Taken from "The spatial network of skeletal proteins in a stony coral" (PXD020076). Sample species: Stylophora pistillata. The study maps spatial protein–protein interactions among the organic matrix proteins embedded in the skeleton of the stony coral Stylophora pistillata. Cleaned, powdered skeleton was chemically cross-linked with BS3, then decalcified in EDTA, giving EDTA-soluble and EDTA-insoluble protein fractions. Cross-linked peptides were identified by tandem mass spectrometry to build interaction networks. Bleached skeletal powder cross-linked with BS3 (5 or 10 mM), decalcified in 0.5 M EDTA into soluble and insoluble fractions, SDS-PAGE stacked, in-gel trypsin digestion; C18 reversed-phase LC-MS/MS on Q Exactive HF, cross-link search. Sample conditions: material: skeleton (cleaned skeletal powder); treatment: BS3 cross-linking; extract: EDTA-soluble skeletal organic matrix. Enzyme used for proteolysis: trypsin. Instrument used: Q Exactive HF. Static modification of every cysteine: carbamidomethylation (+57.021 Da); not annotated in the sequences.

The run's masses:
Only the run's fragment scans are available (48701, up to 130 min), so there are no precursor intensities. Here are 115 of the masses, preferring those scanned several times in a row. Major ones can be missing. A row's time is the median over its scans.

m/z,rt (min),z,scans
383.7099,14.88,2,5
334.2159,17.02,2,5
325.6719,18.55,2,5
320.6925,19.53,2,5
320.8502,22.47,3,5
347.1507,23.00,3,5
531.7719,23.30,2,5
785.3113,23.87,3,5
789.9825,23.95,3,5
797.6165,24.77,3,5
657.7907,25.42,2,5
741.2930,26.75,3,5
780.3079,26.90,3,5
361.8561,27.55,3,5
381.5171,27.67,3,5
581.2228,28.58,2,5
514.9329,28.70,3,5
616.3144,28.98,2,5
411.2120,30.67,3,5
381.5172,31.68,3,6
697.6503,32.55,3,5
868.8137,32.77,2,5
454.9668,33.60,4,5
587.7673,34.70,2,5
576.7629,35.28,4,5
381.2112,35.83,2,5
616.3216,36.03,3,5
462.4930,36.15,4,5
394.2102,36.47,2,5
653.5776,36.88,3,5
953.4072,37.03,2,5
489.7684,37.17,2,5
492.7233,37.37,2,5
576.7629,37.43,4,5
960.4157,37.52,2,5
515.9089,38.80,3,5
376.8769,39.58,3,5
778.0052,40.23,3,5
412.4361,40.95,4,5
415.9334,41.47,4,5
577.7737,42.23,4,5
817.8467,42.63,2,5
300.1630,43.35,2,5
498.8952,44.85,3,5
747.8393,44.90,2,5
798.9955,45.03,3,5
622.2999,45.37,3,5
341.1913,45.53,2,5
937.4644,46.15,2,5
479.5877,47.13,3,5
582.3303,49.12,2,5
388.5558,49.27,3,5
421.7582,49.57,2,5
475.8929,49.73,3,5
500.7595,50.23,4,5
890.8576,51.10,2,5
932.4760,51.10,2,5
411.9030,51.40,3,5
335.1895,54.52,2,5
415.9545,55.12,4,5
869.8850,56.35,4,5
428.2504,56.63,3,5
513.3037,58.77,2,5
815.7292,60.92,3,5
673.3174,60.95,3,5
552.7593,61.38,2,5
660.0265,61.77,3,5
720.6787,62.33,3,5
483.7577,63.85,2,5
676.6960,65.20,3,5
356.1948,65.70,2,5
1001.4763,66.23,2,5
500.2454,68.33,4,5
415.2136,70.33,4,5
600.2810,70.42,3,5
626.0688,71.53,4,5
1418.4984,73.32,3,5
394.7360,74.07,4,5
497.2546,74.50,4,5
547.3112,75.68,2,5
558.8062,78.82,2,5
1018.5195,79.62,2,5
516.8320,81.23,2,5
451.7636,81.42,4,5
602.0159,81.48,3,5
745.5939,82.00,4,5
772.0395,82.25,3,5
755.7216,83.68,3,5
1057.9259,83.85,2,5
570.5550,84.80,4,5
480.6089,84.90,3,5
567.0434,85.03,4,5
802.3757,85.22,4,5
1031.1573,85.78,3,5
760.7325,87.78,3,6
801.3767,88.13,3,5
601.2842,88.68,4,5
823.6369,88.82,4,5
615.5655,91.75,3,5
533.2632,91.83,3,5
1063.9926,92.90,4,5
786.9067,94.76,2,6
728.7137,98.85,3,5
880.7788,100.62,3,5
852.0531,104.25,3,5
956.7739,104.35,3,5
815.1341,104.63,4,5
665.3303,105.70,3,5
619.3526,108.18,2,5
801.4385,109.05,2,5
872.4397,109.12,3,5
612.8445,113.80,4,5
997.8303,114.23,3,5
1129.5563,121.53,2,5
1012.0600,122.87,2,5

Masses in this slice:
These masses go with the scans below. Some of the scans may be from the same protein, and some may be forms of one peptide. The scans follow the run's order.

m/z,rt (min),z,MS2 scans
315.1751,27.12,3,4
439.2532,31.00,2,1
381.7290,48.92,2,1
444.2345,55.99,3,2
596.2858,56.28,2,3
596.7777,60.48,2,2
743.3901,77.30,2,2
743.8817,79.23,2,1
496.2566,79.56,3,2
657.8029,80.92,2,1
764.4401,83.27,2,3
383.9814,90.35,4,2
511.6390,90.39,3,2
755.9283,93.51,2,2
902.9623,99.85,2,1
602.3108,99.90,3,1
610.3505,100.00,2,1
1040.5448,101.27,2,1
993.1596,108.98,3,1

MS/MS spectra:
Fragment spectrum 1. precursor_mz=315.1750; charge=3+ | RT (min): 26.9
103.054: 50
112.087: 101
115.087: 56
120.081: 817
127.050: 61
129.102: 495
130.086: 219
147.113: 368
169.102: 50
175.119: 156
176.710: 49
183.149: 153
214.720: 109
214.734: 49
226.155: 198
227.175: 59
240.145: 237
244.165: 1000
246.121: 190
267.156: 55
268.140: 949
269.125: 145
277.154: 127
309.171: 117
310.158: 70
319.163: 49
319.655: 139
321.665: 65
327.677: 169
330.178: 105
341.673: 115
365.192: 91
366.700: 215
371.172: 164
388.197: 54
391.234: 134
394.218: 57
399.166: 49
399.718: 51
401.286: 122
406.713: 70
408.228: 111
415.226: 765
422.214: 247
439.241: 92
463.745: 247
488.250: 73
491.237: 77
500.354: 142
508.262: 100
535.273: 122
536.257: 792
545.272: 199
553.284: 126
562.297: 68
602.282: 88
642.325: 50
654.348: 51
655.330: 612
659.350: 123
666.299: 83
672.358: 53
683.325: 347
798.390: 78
Peptide: QRPGNFPK (99%)
What each peak is:
m/z 112.087: imm. R-NH3
m/z 120.081: imm. F
m/z 129.102: y1-H2O
m/z 130.086: y1-NH3
m/z 147.113: y1
m/z 226.155: y2-H2O
m/z 244.165: y2
m/z 267.156: b2-H2O
m/z 268.140: b2-NH3
m/z 269.125: internal-PGN
m/z 309.171: p-H2O+++
m/z 321.665: y6-NH3++
m/z 330.178: y6++
m/z 341.673: b6-H2O++
m/z 365.192: b3-NH3
m/z 391.234: y3
m/z 399.718: y7-NH3++
m/z 408.228: y7++
m/z 422.214: b4-NH3
m/z 439.241: b4
m/z 488.250: y4-NH3
m/z 535.273: b5-H2O
m/z 536.257: b5-NH3
m/z 545.272: y5-NH3
m/z 553.284: b5
m/z 562.297: y5
m/z 642.325: y6-NH3
m/z 659.350: y6
m/z 683.325: b6-NH3

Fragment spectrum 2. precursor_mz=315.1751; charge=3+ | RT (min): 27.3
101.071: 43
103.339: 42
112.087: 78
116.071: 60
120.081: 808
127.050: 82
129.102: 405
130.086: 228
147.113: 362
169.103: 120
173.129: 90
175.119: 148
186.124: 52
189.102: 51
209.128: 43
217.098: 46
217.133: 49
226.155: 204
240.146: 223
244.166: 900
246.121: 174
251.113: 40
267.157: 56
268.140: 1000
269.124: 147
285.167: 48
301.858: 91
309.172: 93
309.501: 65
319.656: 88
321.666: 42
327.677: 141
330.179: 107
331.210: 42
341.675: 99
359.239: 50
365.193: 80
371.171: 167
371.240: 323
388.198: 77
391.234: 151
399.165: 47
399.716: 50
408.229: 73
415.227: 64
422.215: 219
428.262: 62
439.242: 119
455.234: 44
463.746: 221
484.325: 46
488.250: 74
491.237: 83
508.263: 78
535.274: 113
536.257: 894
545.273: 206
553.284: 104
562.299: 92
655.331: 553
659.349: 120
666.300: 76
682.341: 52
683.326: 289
The same precursor as scan 1 and at about the same time. Recurring here: that scan's b5, y1, y2, y3, y5, y6, y6++ and y7++.
Peptide: QRPGNFPK (99%)
What each peak is:
m/z 101.071: a1
m/z 112.087: imm. R-NH3
m/z 120.081: imm. F
m/z 129.102: y1-H2O
m/z 130.086: y1-NH3
m/z 147.113: y1
m/z 226.155: y2-H2O
m/z 244.166: y2
m/z 267.157: b2-H2O
m/z 268.140: b2-NH3
m/z 269.124: internal-PGN
m/z 285.167: b2
m/z 309.172: p-H2O+++
m/z 309.501: p-NH3+++
m/z 321.666: y6-NH3++
m/z 330.179: y6++
m/z 341.675: b6-H2O++
m/z 365.193: b3-NH3
m/z 391.234: y3
m/z 399.716: y7-NH3++
m/z 408.229: y7++
m/z 422.215: b4-NH3
m/z 439.242: b4
m/z 488.250: y4-NH3
m/z 535.274: b5-H2O
m/z 536.257: b5-NH3
m/z 545.273: y5-NH3
m/z 553.284: b5
m/z 562.299: y5
m/z 659.349: y6
m/z 682.341: b6-H2O
m/z 683.326: b6-NH3

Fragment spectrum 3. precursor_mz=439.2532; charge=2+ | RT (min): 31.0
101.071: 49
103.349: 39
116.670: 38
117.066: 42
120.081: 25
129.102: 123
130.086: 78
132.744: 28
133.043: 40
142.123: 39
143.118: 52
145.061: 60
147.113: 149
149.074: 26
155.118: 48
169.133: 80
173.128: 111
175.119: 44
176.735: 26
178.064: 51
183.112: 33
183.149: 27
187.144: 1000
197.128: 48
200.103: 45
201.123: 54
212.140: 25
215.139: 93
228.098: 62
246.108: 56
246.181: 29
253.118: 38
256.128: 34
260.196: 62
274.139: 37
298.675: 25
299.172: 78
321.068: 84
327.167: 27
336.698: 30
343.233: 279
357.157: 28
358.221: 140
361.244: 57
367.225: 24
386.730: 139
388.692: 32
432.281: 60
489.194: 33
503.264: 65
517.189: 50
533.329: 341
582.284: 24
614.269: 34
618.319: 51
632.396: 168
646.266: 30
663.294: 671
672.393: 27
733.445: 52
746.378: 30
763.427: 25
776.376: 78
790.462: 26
Peptide: SGTVTATIK (99%)
What each peak is:
m/z 117.066: a2
m/z 129.102: y1-H2O
m/z 130.086: y1-NH3
m/z 145.061: b2
m/z 147.113: y1
m/z 228.098: b3-H2O
m/z 246.108: b3
m/z 256.128: internal-TAT-H2O
m/z 260.196: y2
m/z 274.139: internal-TAT
m/z 327.167: b4-H2O
m/z 343.233: y3-H2O
m/z 358.221: y7-H2O++
m/z 361.244: y3
m/z 367.225: y7++
m/z 386.730: y8-H2O++
m/z 432.281: y4
m/z 533.329: y5
m/z 632.396: y6
m/z 733.445: y7
m/z 790.462: y8

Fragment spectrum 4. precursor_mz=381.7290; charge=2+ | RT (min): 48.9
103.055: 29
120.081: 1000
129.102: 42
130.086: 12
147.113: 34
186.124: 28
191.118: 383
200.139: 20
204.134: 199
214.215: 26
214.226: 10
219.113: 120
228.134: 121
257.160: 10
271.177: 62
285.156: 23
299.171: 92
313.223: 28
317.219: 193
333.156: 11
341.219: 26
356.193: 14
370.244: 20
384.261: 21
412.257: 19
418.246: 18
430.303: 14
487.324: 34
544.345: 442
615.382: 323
Peptide: FAGGIIGK (99%)
What each peak is:
m/z 120.081: imm. F
m/z 129.102: y1-H2O
m/z 130.086: y1-NH3
m/z 147.113: y1
m/z 186.124: y2-H2O
m/z 191.118: a2
m/z 204.134: y2
m/z 219.113: b2
m/z 228.134: internal-GGI
m/z 299.171: internal-AGGI
m/z 317.219: y3
m/z 333.156: b4
m/z 341.219: internal-GGII
m/z 430.303: y4
m/z 487.324: y5
m/z 544.345: y6
m/z 615.382: y7

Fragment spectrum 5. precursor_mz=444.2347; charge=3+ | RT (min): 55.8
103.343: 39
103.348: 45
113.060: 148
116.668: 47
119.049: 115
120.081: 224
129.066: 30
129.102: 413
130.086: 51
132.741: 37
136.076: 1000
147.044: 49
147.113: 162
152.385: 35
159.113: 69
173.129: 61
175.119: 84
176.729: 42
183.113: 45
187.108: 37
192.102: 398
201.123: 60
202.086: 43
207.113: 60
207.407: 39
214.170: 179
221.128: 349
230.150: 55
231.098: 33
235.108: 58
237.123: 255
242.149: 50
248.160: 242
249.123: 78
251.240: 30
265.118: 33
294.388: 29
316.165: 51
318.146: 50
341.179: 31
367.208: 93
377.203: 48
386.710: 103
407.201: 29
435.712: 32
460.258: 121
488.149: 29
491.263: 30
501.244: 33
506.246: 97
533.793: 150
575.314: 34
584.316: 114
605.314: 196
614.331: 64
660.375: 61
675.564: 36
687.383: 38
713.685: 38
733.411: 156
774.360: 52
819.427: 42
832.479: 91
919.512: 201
Peptide: YTFSVKVEETK (99%)
What each peak is:
m/z 120.081: imm. F
m/z 129.102: y1-H2O
m/z 130.086: y1-NH3
m/z 136.076: imm. Y
m/z 147.113: y1
m/z 159.113: internal-SV-CO
m/z 187.108: internal-SV
m/z 207.113: internal-FS-CO
m/z 221.128: internal-TF-CO
m/z 230.150: y2-H2O
m/z 231.098: internal-ET
m/z 235.108: internal-FS
m/z 237.123: a2
m/z 248.160: y2
m/z 249.123: internal-TF
m/z 265.118: b2
m/z 367.208: y6++
m/z 377.203: y3
m/z 460.258: y8++
m/z 506.246: y4
m/z 533.793: y9++
m/z 575.314: y10-H2O++
m/z 584.316: y10++
m/z 605.314: y5
m/z 733.411: y6
m/z 832.479: y7
m/z 919.512: y8

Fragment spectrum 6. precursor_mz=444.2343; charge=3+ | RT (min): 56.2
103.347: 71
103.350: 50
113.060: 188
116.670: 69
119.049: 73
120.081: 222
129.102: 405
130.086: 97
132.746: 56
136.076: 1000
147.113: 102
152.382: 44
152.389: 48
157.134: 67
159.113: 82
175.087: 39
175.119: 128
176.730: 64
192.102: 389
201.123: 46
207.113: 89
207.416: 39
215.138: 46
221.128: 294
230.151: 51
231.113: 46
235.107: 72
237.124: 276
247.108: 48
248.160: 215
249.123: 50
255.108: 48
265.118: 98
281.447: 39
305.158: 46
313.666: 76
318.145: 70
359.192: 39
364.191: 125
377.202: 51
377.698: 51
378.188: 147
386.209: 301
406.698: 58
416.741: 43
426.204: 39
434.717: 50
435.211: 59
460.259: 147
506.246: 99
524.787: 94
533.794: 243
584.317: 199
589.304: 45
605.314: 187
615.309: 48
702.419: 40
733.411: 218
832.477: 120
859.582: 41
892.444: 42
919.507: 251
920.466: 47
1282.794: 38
The same precursor as scan 5 and at about the same time. Recurring here: scan 5's y4, y5, y6, y7, y8, y8++, y9++ and y10++.
Peptide: YTFSVKVEETK (99%)
What each peak is:
m/z 120.081: imm. F
m/z 129.102: y1-H2O
m/z 130.086: y1-NH3
m/z 136.076: imm. Y
m/z 147.113: y1
m/z 207.113: internal-FS-CO
m/z 221.128: internal-TF-CO
m/z 230.151: y2-H2O
m/z 231.113: internal-TF-H2O
m/z 235.107: internal-FS
m/z 237.124: a2
m/z 247.108: b2-H2O
m/z 248.160: y2
m/z 249.123: internal-TF
m/z 265.118: b2
m/z 359.192: y3-H2O
m/z 377.202: y3
m/z 416.741: y7++
m/z 460.259: y8++
m/z 506.246: y4
m/z 524.787: y9-H2O++
m/z 533.794: y9++
m/z 584.317: y10++
m/z 605.314: y5
m/z 733.411: y6
m/z 832.477: y7
m/z 919.507: y8

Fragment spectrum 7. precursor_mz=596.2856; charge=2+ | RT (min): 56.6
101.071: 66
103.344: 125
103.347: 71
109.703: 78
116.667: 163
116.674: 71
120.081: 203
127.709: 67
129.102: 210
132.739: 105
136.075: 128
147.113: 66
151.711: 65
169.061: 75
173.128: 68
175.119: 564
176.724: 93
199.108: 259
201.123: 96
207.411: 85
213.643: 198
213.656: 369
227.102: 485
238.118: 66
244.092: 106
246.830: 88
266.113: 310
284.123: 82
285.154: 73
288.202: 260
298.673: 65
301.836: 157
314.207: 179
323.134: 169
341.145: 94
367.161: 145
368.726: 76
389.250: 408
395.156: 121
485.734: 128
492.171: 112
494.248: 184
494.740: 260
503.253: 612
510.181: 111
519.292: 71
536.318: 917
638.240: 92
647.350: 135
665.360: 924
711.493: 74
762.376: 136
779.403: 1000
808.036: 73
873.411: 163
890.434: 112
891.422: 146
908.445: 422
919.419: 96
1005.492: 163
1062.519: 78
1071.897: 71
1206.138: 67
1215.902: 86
Peptide: EGPENEFTIR (99%)
What each peak is:
m/z 120.081: imm. F
m/z 169.061: b2-H2O
m/z 175.119: y1
m/z 199.108: internal-PE-CO
m/z 227.102: internal-PE
m/z 244.092: internal-EN
m/z 266.113: b3-H2O
m/z 284.123: b3
m/z 288.202: y2
m/z 323.134: internal-PEN-H2O
m/z 341.145: internal-PEN
m/z 389.250: y3
m/z 395.156: b4-H2O
m/z 494.248: y8-H2O++
m/z 494.740: y8-NH3++
m/z 503.253: y8++
m/z 510.181: b5-NH3
m/z 519.292: y4-NH3
m/z 536.318: y4
m/z 638.240: b6-H2O
m/z 647.350: y5-H2O
m/z 665.360: y5
m/z 762.376: y6-NH3
m/z 779.403: y6
m/z 890.434: y7-H2O
m/z 891.422: y7-NH3
m/z 908.445: y7
m/z 1005.492: y8
m/z 1062.519: y9

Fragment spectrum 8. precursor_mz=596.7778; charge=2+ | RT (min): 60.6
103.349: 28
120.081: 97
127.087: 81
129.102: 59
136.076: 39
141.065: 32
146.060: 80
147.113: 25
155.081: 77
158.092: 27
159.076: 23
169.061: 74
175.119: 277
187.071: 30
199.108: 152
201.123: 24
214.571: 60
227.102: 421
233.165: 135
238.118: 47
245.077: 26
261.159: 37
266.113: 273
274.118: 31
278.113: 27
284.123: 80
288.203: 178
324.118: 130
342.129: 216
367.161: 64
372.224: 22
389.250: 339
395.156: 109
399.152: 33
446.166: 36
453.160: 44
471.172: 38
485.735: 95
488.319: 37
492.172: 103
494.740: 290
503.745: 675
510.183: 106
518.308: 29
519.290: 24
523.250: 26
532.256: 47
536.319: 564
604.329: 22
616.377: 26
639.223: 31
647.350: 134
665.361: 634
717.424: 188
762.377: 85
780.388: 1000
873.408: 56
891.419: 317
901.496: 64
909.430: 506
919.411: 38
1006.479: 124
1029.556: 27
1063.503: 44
Against scan 7, this peptide measures about 0.98 Da heavier. Shared peaks include scan 7's b3, y1, y2, y3, y4 and y5. Moved by the same mass, divided by the ion's charge: scan 7's y6 to 780.388, y7 to 909.430, y8 to 1006.479, y8++ to 503.745, y9 to 1063.503.
Peptide: EGPEN[Deamidated]EFTIR (99%)
What each peak is:
m/z 120.081: imm. F
m/z 127.087: internal-GP-CO
m/z 155.081: internal-GP
m/z 158.092: y1-NH3
m/z 159.076: a2
m/z 169.061: b2-H2O
m/z 175.119: y1
m/z 187.071: b2
m/z 199.108: internal-PE-CO
m/z 227.102: internal-PE
m/z 245.077: internal-EN[Deamidated]
m/z 266.113: b3-H2O
m/z 284.123: b3
m/z 288.203: y2
m/z 324.118: internal-PEN[Deamidated]-H2O
m/z 342.129: internal-PEN[Deamidated]
m/z 372.224: y3-NH3
m/z 389.250: y3
m/z 395.156: b4-H2O
m/z 399.152: internal-GPEN[Deamidated]
m/z 471.172: internal-PEN[Deamidated]E
m/z 494.740: y8-H2O++
m/z 503.745: y8++
m/z 510.183: b5-H2O
m/z 518.308: y4-H2O
m/z 519.290: y4-NH3
m/z 523.250: y9-H2O++
m/z 532.256: y9++
m/z 536.319: y4
m/z 639.223: b6-H2O
m/z 647.350: y5-H2O
m/z 665.361: y5
m/z 762.377: y6-H2O
m/z 780.388: y6
m/z 891.419: y7-H2O
m/z 909.430: y7
m/z 1006.479: y8
m/z 1063.503: y9

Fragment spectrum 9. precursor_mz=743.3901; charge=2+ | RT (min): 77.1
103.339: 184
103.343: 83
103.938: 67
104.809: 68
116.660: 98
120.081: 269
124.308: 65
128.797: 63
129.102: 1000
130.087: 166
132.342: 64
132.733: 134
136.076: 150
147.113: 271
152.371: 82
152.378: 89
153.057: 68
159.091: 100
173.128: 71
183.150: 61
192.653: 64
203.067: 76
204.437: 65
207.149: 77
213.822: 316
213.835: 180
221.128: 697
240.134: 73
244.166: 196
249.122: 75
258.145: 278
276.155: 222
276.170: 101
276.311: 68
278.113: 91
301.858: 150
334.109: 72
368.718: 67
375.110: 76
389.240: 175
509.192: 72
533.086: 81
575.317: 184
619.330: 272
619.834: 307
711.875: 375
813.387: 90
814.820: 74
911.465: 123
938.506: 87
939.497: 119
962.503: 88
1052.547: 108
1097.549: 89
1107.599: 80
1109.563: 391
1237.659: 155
Peptide: TFKGNSYLWLEK (99%)
What each peak is:
m/z 120.081: imm. F
m/z 129.102: y1-H2O
m/z 130.087: y1-NH3
m/z 136.076: imm. Y
m/z 147.113: y1
m/z 159.091: imm. W
m/z 221.128: a2
m/z 249.122: b2
m/z 258.145: y2-H2O
m/z 276.155: y2
m/z 276.170: internal-FK
m/z 389.240: y3
m/z 575.317: y4
m/z 619.330: y10++
m/z 619.834: y10++ isotope
m/z 911.465: b8
m/z 938.506: y7
m/z 1052.547: y8
m/z 1097.549: b9
m/z 1109.563: y9
m/z 1237.659: y10

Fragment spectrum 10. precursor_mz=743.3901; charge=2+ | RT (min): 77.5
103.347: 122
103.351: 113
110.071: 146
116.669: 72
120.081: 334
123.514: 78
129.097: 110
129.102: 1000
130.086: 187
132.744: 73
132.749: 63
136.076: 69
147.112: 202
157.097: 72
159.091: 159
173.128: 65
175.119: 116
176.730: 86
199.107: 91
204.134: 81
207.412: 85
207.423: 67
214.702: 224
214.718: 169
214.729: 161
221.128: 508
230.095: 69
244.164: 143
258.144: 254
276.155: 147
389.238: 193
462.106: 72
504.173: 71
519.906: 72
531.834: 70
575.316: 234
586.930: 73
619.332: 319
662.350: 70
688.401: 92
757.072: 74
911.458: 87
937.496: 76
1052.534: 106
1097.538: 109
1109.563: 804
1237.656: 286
Same precursor as scan 9 and at about the same time. Recurring here: scan 9's y1, y2, y3, y4, y8, y9, y10 and y10++.
Peptide: TFKGNSYLWLEK (99%)
What each peak is:
m/z 120.081: imm. F
m/z 129.102: y1-H2O
m/z 130.086: y1-NH3
m/z 136.076: imm. Y
m/z 147.112: y1
m/z 159.091: imm. W
m/z 221.128: a2
m/z 258.144: y2-H2O
m/z 276.155: y2
m/z 389.238: y3
m/z 575.316: y4
m/z 619.332: y10++
m/z 688.401: y5
m/z 911.458: b8
m/z 1052.534: y8
m/z 1097.538: b9
m/z 1109.563: y9
m/z 1237.656: y10

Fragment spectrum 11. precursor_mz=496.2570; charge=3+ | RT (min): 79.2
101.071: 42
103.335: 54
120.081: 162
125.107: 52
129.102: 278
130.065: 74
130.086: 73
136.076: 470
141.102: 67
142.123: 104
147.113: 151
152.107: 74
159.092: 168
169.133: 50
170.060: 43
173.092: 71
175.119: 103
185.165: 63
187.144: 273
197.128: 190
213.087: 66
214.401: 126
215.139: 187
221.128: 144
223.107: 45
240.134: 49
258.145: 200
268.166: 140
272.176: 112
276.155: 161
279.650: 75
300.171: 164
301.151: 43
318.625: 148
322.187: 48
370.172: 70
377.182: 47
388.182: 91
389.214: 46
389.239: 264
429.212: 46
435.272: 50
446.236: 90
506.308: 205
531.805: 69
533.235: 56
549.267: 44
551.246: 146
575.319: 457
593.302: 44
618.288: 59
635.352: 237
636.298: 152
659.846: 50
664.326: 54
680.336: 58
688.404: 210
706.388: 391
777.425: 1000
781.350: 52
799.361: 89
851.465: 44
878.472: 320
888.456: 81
Compared with scan 9, this peptide measures about 0.98 Da heavier. The peaks in common include that scan's y1, y2, y3 and y4.
Peptide: TFKGN[Deamidated]SYLWLEK (90%)
What each peak is:
m/z 120.081: imm. F
m/z 129.102: y1-H2O
m/z 130.086: y1-NH3
m/z 136.076: imm. Y
m/z 147.113: y1
m/z 159.092: imm. W
m/z 221.128: a2
m/z 258.145: y2-H2O
m/z 276.155: y2
m/z 279.650: y4-NH3++
m/z 301.151: internal-KGN[Deamidated]
m/z 388.182: internal-KGN[Deamidated]S
m/z 389.239: y3
m/z 429.212: internal-WLE
m/z 549.267: b5
m/z 575.319: y4
m/z 618.288: b6-H2O
m/z 636.298: b6
m/z 688.404: y5
m/z 781.350: b7-H2O
m/z 799.361: b7
m/z 851.465: y6

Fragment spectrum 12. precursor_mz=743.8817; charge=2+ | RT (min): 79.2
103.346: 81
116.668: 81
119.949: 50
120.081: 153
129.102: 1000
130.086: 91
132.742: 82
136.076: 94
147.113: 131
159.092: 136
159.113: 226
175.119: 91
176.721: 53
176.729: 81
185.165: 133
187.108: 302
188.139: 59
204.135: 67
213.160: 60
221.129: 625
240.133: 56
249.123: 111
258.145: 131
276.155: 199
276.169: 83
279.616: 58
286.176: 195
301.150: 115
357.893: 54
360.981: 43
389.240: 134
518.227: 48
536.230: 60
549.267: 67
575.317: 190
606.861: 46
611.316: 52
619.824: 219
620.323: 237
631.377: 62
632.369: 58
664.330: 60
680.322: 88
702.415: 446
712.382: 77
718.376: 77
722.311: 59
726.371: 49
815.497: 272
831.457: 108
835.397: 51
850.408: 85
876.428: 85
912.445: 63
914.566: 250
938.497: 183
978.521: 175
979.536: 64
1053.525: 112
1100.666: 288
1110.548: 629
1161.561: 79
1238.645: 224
Same neutral mass as scan 11, in a different charge state and at about the same time. The peaks in common include scan 11's b5, y1, y2, y3 and y4.
Peptide: TFKGN[Deamidated]SYLWLEK (99%)
What each peak is:
m/z 120.081: imm. F
m/z 129.102: y1-H2O
m/z 130.086: y1-NH3
m/z 136.076: imm. Y
m/z 147.113: y1
m/z 159.092: imm. W
m/z 221.129: a2
m/z 249.123: b2
m/z 258.145: y2-H2O
m/z 276.155: y2
m/z 301.150: internal-KGN[Deamidated]
m/z 389.240: y3
m/z 549.267: b5
m/z 575.317: y4
m/z 611.316: y10-NH3++
m/z 619.824: y10++
m/z 620.323: y10++ isotope
m/z 912.445: b8
m/z 938.497: y7
m/z 1053.525: y8
m/z 1110.548: y9
m/z 1238.645: y10

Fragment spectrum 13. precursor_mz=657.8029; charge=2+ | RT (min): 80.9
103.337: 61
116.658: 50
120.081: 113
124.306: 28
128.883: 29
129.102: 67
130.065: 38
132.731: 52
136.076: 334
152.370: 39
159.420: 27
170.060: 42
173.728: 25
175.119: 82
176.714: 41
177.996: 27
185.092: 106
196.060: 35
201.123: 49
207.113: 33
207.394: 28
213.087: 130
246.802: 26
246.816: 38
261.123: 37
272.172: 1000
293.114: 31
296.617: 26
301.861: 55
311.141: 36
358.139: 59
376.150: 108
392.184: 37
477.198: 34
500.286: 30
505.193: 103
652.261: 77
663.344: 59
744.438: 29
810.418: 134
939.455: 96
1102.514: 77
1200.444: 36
Peptide: DPYEFYIDPR (99%)
What each peak is:
m/z 120.081: imm. F
m/z 136.076: imm. Y
m/z 175.119: y1
m/z 185.092: a2
m/z 213.087: b2
m/z 261.123: internal-PY
m/z 272.172: y2
m/z 293.114: internal-YE
m/z 311.141: internal-FY
m/z 358.139: b3-H2O
m/z 376.150: b3
m/z 392.184: internal-YID
m/z 477.198: a4
m/z 500.286: y4
m/z 505.193: b4
m/z 652.261: b5
m/z 663.344: y5
m/z 810.418: y6
m/z 939.455: y7
m/z 1102.514: y8

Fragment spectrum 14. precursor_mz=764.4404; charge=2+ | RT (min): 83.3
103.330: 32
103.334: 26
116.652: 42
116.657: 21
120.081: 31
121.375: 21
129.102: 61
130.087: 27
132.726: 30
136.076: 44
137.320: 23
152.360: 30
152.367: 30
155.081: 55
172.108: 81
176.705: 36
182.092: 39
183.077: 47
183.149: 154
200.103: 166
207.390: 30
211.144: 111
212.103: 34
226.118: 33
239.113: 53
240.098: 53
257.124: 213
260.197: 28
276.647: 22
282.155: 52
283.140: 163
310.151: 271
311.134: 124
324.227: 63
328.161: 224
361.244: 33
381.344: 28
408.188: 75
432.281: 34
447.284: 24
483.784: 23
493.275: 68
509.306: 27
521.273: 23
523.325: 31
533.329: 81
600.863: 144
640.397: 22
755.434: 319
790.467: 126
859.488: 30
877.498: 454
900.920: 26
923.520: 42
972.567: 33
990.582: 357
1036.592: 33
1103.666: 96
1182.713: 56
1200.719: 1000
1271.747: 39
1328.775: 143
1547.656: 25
Against scan 3, this peptide measures about 650.37 Da heavier. The peaks in common include scan 3's y2, y3, y4, y5 and y8.
Peptide: QAGAPLLSGTVTATIK (99%)
What each peak is:
m/z 129.102: y1-H2O
m/z 130.087: y1-NH3
m/z 172.108: a2
m/z 182.092: b2-H2O
m/z 183.077: b2-NH3
m/z 183.149: internal-PL-CO
m/z 200.103: b2
m/z 211.144: internal-PL
m/z 226.118: internal-GAP
m/z 239.113: b3-H2O
m/z 240.098: b3-NH3
m/z 257.124: b3
m/z 260.197: y2
m/z 310.151: b4-H2O
m/z 311.134: b4-NH3
m/z 324.227: internal-PLL
m/z 328.161: b4
m/z 361.244: y3
m/z 408.188: b5-NH3
m/z 432.281: y4
m/z 521.273: b6-NH3
m/z 533.329: y5
m/z 600.863: y12++
m/z 755.434: p-H2O++
m/z 790.467: y8
m/z 859.488: y9-H2O
m/z 877.498: y9
m/z 972.567: y10-H2O
m/z 990.582: y10
m/z 1103.666: y11
m/z 1182.713: y12-H2O
m/z 1200.719: y12
m/z 1271.747: y13
m/z 1328.775: y14

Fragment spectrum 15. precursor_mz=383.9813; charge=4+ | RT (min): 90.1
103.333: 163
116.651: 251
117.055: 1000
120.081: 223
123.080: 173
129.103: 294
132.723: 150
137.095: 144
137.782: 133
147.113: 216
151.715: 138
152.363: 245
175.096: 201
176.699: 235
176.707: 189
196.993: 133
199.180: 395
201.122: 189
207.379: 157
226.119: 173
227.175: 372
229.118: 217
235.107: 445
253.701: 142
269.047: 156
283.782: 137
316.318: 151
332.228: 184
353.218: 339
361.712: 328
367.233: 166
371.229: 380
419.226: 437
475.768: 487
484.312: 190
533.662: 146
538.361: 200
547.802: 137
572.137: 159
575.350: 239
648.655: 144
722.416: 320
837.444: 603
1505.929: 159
Peptide: ILVSGLLDFDKGKK (99%)
What each peak is:
m/z 120.081: imm. F
m/z 129.103: y1-H2O
m/z 147.113: y1
m/z 199.180: a2
m/z 227.175: b2
m/z 332.228: y3
m/z 361.712: y6++
m/z 371.229: internal-SGLL
m/z 419.226: y7++
m/z 475.768: y8++
m/z 575.350: y5
m/z 722.416: y6
m/z 837.444: y7

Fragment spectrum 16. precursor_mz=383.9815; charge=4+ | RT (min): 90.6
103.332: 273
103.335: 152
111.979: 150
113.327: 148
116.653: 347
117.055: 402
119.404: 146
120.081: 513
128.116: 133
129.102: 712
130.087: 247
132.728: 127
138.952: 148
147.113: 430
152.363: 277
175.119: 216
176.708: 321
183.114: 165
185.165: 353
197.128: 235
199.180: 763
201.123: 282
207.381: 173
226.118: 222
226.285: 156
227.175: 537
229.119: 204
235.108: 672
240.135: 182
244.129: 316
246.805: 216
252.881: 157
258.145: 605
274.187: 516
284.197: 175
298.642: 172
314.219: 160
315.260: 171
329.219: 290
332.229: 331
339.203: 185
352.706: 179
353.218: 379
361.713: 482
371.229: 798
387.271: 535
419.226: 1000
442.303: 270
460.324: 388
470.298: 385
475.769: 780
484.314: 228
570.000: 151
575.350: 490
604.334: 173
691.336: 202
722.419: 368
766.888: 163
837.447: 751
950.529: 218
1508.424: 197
The same precursor as scan 15 and at about the same time. Shared peaks include that scan's y1, y3, y5, y6, y6++, y7, y7++ and y8++.
Peptide: ILVSGLLDFDKGKK (99%)
What each peak is:
m/z 120.081: imm. F
m/z 129.102: y1-H2O
m/z 130.087: y1-NH3
m/z 147.113: y1
m/z 199.180: a2
m/z 226.118: internal-VSG-H2O
m/z 227.175: b2
m/z 240.135: internal-SGL-H2O
m/z 244.129: internal-VSG
m/z 258.145: internal-SGL
m/z 284.197: internal-GLL
m/z 314.219: y3-H2O
m/z 332.229: y3
m/z 352.706: y6-H2O++
m/z 361.713: y6++
m/z 371.229: internal-SGLL
m/z 419.226: y7++
m/z 442.303: a5
m/z 460.324: y4
m/z 470.298: b5
m/z 475.769: y8++
m/z 575.350: y5
m/z 604.334: y11++
m/z 722.419: y6
m/z 837.447: y7
m/z 950.529: y8

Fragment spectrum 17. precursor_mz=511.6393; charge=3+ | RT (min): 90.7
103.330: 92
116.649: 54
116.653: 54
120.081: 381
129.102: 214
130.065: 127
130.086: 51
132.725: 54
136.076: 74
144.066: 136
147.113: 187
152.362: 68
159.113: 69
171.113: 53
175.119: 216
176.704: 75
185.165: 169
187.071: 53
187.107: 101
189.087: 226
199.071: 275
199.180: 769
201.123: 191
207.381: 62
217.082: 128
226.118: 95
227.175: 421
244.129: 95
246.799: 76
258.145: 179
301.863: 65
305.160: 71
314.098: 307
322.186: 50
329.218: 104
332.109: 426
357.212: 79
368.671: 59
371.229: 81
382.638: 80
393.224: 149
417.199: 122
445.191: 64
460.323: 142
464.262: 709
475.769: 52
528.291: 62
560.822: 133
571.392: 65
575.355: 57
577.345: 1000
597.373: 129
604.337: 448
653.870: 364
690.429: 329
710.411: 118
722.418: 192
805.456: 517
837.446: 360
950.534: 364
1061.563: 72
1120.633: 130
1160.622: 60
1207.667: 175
The same neutral mass as scan 15, in a different charge state. Shared peaks include scan 15's b2, y1, y5, y6, y7 and y8++.
Peptide: ILVSGLLDFDKGKK (99%)
What each peak is:
m/z 120.081: imm. F
m/z 129.102: y1-H2O
m/z 130.086: y1-NH3
m/z 147.113: y1
m/z 199.180: a2
m/z 226.118: internal-VSG-H2O
m/z 227.175: b2
m/z 244.129: internal-VSG
m/z 258.145: internal-SGL
m/z 357.212: internal-LVSG
m/z 371.229: internal-SGLL
m/z 460.323: y4
m/z 475.769: y8++
m/z 560.822: y10++
m/z 575.355: y5
m/z 604.337: y11++
m/z 653.870: y12++
m/z 710.411: y13++
m/z 722.418: y6
m/z 837.446: y7
m/z 950.534: y8
m/z 1120.633: y10
m/z 1207.667: y11

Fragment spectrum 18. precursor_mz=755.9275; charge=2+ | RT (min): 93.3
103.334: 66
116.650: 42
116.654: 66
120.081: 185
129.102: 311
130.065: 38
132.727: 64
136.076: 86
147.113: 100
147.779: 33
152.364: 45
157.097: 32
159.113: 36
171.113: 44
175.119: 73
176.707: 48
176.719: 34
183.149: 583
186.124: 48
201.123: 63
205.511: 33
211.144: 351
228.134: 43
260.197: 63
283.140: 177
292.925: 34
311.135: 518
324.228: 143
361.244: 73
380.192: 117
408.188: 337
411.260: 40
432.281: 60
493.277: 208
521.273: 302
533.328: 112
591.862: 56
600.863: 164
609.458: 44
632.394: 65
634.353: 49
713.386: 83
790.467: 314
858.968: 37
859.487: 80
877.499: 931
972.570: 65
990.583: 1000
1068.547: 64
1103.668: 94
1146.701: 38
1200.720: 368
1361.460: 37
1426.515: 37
Compared with scan 14, this peptide measures about 17.03 Da lighter. Recurring here: that scan's y4, y5, y8, y9, y10, y11, y12 and y12++. Moved by the same mass: scan 14's b4 to 311.135.
Peptide: [Gln->pyro-Glu]-QAGAPLLSGTVTATIK (99%)
What each peak is:
m/z 129.102: y1-H2O
m/z 147.113: y1
m/z 183.149: internal-PL-CO
m/z 201.123: internal-LS
m/z 211.144: internal-PL
m/z 260.197: y2
m/z 283.140: a4
m/z 311.135: b4
m/z 324.228: internal-PLL
m/z 361.244: y3
m/z 380.192: a5
m/z 408.188: b5
m/z 411.260: internal-PLLS
m/z 432.281: y4
m/z 493.277: a6
m/z 521.273: b6
m/z 533.328: y5
m/z 591.862: y12-H2O++
m/z 600.863: y12++
m/z 632.394: y6
m/z 634.353: b7
m/z 790.467: y8
m/z 859.487: y9-H2O
m/z 877.499: y9
m/z 972.570: y10-H2O
m/z 990.583: y10
m/z 1103.668: y11
m/z 1200.720: y12

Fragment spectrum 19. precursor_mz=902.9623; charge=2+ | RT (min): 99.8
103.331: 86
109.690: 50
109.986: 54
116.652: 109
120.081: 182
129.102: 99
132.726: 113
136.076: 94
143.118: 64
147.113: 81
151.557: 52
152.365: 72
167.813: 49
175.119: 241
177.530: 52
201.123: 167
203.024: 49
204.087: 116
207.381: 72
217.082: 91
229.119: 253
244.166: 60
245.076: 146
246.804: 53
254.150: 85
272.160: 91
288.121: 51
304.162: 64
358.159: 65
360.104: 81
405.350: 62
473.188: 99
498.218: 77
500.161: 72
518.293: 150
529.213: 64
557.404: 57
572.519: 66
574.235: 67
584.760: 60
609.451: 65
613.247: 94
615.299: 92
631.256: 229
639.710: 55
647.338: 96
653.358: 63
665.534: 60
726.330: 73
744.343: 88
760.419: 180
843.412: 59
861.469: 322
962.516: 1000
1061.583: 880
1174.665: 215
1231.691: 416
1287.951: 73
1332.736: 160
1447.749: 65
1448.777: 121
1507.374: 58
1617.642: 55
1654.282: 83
Peptide: IDQ[Deamidated]DTGLVTTLETLER (99%)
What each peak is:
m/z 175.119: y1
m/z 201.123: a2
m/z 217.082: internal-DT
m/z 229.119: b2
m/z 245.076: internal-DQ[Deamidated]
m/z 254.150: internal-TGL-H2O
m/z 272.160: internal-TGL
m/z 304.162: y2
m/z 358.159: b3
m/z 360.104: internal-DQ[Deamidated]D
m/z 473.188: b4
m/z 518.293: y4
m/z 574.235: b5
m/z 613.247: b6-H2O
m/z 631.256: b6
m/z 647.338: y5
m/z 726.330: b7-H2O
m/z 744.343: b7
m/z 760.419: y6
m/z 843.412: b8
m/z 861.469: y7
m/z 962.516: y8
m/z 1061.583: y9
m/z 1174.665: y10
m/z 1231.691: y11
m/z 1332.736: y12
m/z 1447.749: y13

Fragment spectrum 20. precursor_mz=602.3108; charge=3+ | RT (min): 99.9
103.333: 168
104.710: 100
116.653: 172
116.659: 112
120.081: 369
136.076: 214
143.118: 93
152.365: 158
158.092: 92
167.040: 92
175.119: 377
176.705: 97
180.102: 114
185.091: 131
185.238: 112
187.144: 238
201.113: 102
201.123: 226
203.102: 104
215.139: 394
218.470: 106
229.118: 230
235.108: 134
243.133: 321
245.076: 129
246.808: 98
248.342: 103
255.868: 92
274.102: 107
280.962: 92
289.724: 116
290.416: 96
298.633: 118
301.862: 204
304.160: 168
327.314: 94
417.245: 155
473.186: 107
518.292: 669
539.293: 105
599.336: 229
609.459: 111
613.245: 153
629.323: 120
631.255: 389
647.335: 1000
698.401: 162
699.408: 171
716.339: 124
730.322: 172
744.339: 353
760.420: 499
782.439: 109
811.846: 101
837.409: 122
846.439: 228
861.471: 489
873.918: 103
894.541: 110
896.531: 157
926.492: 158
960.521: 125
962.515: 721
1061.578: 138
Same neutral mass as scan 19, in a different charge state and at about the same time. Recurring here: that scan's y1, y2, y4, y5, y6, y7, y8 and y9.
Peptide: IDQ[Deamidated]DTGLVTTLETLER (95%)
What each peak is:
m/z 158.092: y1-NH3
m/z 175.119: y1
m/z 185.091: internal-TT-H2O
m/z 187.144: internal-TL-CO
m/z 201.123: a2
m/z 203.102: internal-TT
m/z 215.139: internal-TL
m/z 229.118: b2
m/z 243.133: internal-LE
m/z 245.076: internal-DQ[Deamidated]
m/z 274.102: internal-DTG
m/z 304.160: y2
m/z 417.245: y3
m/z 473.186: b4
m/z 518.292: y4
m/z 613.245: b6-H2O
m/z 629.323: y5-H2O
m/z 631.255: b6
m/z 647.335: y5
m/z 744.339: b7
m/z 760.420: y6
m/z 837.409: y15-H2O++
m/z 861.471: y7
m/z 962.515: y8
m/z 1061.578: y9

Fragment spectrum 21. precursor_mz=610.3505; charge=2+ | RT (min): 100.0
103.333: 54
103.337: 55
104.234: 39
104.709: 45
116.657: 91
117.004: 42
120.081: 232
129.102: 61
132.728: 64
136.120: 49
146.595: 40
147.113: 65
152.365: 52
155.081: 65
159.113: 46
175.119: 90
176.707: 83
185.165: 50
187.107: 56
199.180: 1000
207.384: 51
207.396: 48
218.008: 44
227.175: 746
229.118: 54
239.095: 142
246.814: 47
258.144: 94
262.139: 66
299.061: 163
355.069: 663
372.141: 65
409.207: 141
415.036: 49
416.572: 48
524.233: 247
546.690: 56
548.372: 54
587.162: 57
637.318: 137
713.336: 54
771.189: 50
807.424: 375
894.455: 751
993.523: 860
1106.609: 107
Relative to scan 17, the neutral mass is about 313.21 Da lighter. Recurring here: scan 17's b2 and y1. Moved by the same mass: that scan's y5 to 262.139 (y2 here), y6 to 409.207 (y3 here), y7 to 524.233 (y4 here), y8 to 637.318 (y5 here), y10 to 807.424 (y7 here).
Peptide: ILVSGLLDFDK (99%)
What each peak is:
m/z 120.081: imm. F
m/z 129.102: y1-H2O
m/z 147.113: y1
m/z 159.113: internal-VS-CO
m/z 187.107: internal-VS
m/z 199.180: a2
m/z 227.175: b2
m/z 229.118: internal-LD
m/z 258.144: internal-SGL
m/z 262.139: y2
m/z 409.207: y3
m/z 524.233: y4
m/z 637.318: y5
m/z 807.424: y7
m/z 894.455: y8
m/z 993.523: y9
m/z 1106.609: y10

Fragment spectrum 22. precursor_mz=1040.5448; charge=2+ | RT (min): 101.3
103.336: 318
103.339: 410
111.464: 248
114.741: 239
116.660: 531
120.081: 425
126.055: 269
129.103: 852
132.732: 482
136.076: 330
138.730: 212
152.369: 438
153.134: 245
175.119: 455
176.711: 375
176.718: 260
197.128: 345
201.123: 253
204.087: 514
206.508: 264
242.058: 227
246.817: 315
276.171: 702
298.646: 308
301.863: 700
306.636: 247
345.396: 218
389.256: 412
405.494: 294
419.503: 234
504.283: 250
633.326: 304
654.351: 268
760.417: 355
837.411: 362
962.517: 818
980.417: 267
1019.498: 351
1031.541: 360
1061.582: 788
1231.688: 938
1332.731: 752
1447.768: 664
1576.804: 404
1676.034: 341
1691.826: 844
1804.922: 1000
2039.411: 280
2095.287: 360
Against scan 20, this peptide measures about 275.16 Da heavier. Recurring here: that scan's y1, y6, y8 and y9. Shifted by that mass: that scan's b2 to 504.283 (b4 here), b7 to 1019.498 (b9 here).
Peptide: FKIDQ[Deamidated]DTGLVTTLETLER (99%)
What each peak is:
m/z 120.081: imm. F
m/z 175.119: y1
m/z 201.123: internal-VT
m/z 276.171: b2
m/z 389.256: b3
m/z 504.283: b4
m/z 633.326: b5
m/z 760.417: y6
m/z 837.411: y15-H2O++
m/z 962.517: y8
m/z 1019.498: b9
m/z 1031.541: p-H2O++
m/z 1061.582: y9
m/z 1231.688: y11
m/z 1332.731: y12
m/z 1447.768: y13
m/z 1576.804: y14
m/z 1691.826: y15
m/z 1804.922: y16

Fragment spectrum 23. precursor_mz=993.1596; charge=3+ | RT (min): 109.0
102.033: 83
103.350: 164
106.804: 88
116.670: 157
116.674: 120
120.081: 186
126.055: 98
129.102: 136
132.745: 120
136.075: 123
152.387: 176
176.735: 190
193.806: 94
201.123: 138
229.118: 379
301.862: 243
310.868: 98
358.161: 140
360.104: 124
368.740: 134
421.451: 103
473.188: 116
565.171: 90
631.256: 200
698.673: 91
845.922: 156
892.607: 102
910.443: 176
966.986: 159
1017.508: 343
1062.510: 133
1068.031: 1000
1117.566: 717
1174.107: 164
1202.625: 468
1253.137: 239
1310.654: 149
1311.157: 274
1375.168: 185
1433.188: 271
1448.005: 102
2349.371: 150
Against scan 20, this peptide measures about 1172.55 Da heavier. Recurring here: scan 20's b2, b4 and b6.
Peptide: IDQ[Deamidated]DTGLVTTLETLEREGPENEFTIR (90%)
What each peak is:
m/z 120.081: imm. F
m/z 201.123: a2
m/z 229.118: b2
m/z 358.161: b3
m/z 360.104: internal-DQ[Deamidated]D
m/z 473.188: b4
m/z 631.256: b6
m/z 845.922: y14++
m/z 910.443: y15++
m/z 966.986: y16++
m/z 1017.508: y17++
m/z 1062.510: y9
m/z 1068.031: y18++
m/z 1117.566: y19++
m/z 1174.107: y20++
m/z 1202.625: y21++
m/z 1253.137: y22++
m/z 1310.654: y23++
m/z 1311.157: y23++ isotope
m/z 1375.168: y24++

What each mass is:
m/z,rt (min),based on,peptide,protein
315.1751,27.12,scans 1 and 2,QRPGNFPK,FAT4
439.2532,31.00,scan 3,SGTVTATIK,FAT4
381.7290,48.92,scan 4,FAGGIIGK,FAT4
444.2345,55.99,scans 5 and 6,YTFSVKVEETK,FAT4
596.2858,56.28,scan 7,EGPENEFTIR,FAT4
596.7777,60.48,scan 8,EGPEN[Deamidated]EFTIR,FAT4
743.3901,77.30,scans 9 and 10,TFKGNSYLWLEK,FAT4
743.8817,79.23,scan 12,TFKGN[Deamidated]SYLWLEK,FAT4
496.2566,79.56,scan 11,TFKGN[Deamidated]SYLWLEK,FAT4
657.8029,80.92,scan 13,DPYEFYIDPR,FAT4
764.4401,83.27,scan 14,QAGAPLLSGTVTATIK,FAT4
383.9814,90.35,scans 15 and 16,ILVSGLLDFDKGKK,FAT4
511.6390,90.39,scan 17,ILVSGLLDFDKGKK,FAT4
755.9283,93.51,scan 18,[Gln->pyro-Glu]-QAGAPLLSGTVTATIK,FAT4
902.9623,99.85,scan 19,IDQ[Deamidated]DTGLVTTLETLER,FAT4
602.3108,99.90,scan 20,IDQ[Deamidated]DTGLVTTLETLER,FAT4
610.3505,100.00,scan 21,ILVSGLLDFDK,FAT4
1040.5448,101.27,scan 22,FKIDQ[Deamidated]DTGLVTTLETLER,FAT4
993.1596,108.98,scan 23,IDQ[Deamidated]DTGLVTTLETLEREGPENEFTIR,FAT4

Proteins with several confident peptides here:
- Scans 1, 2, 3, 4, 5, 6, 7, 8, 9, 10, 11, 12, 13, 14, 15, 16, 17, 18, 19, 20, 21, 22 and 23: 13 peptides of Protocadherin Fat 4 (FAT4, A0A2B4T2G2). These scans cover residues 2892-2919, 2926-2941, 2996-3005, 3009-3022, 3294-3301, 3344-3362 and 3586-3597 of its 4500 residues.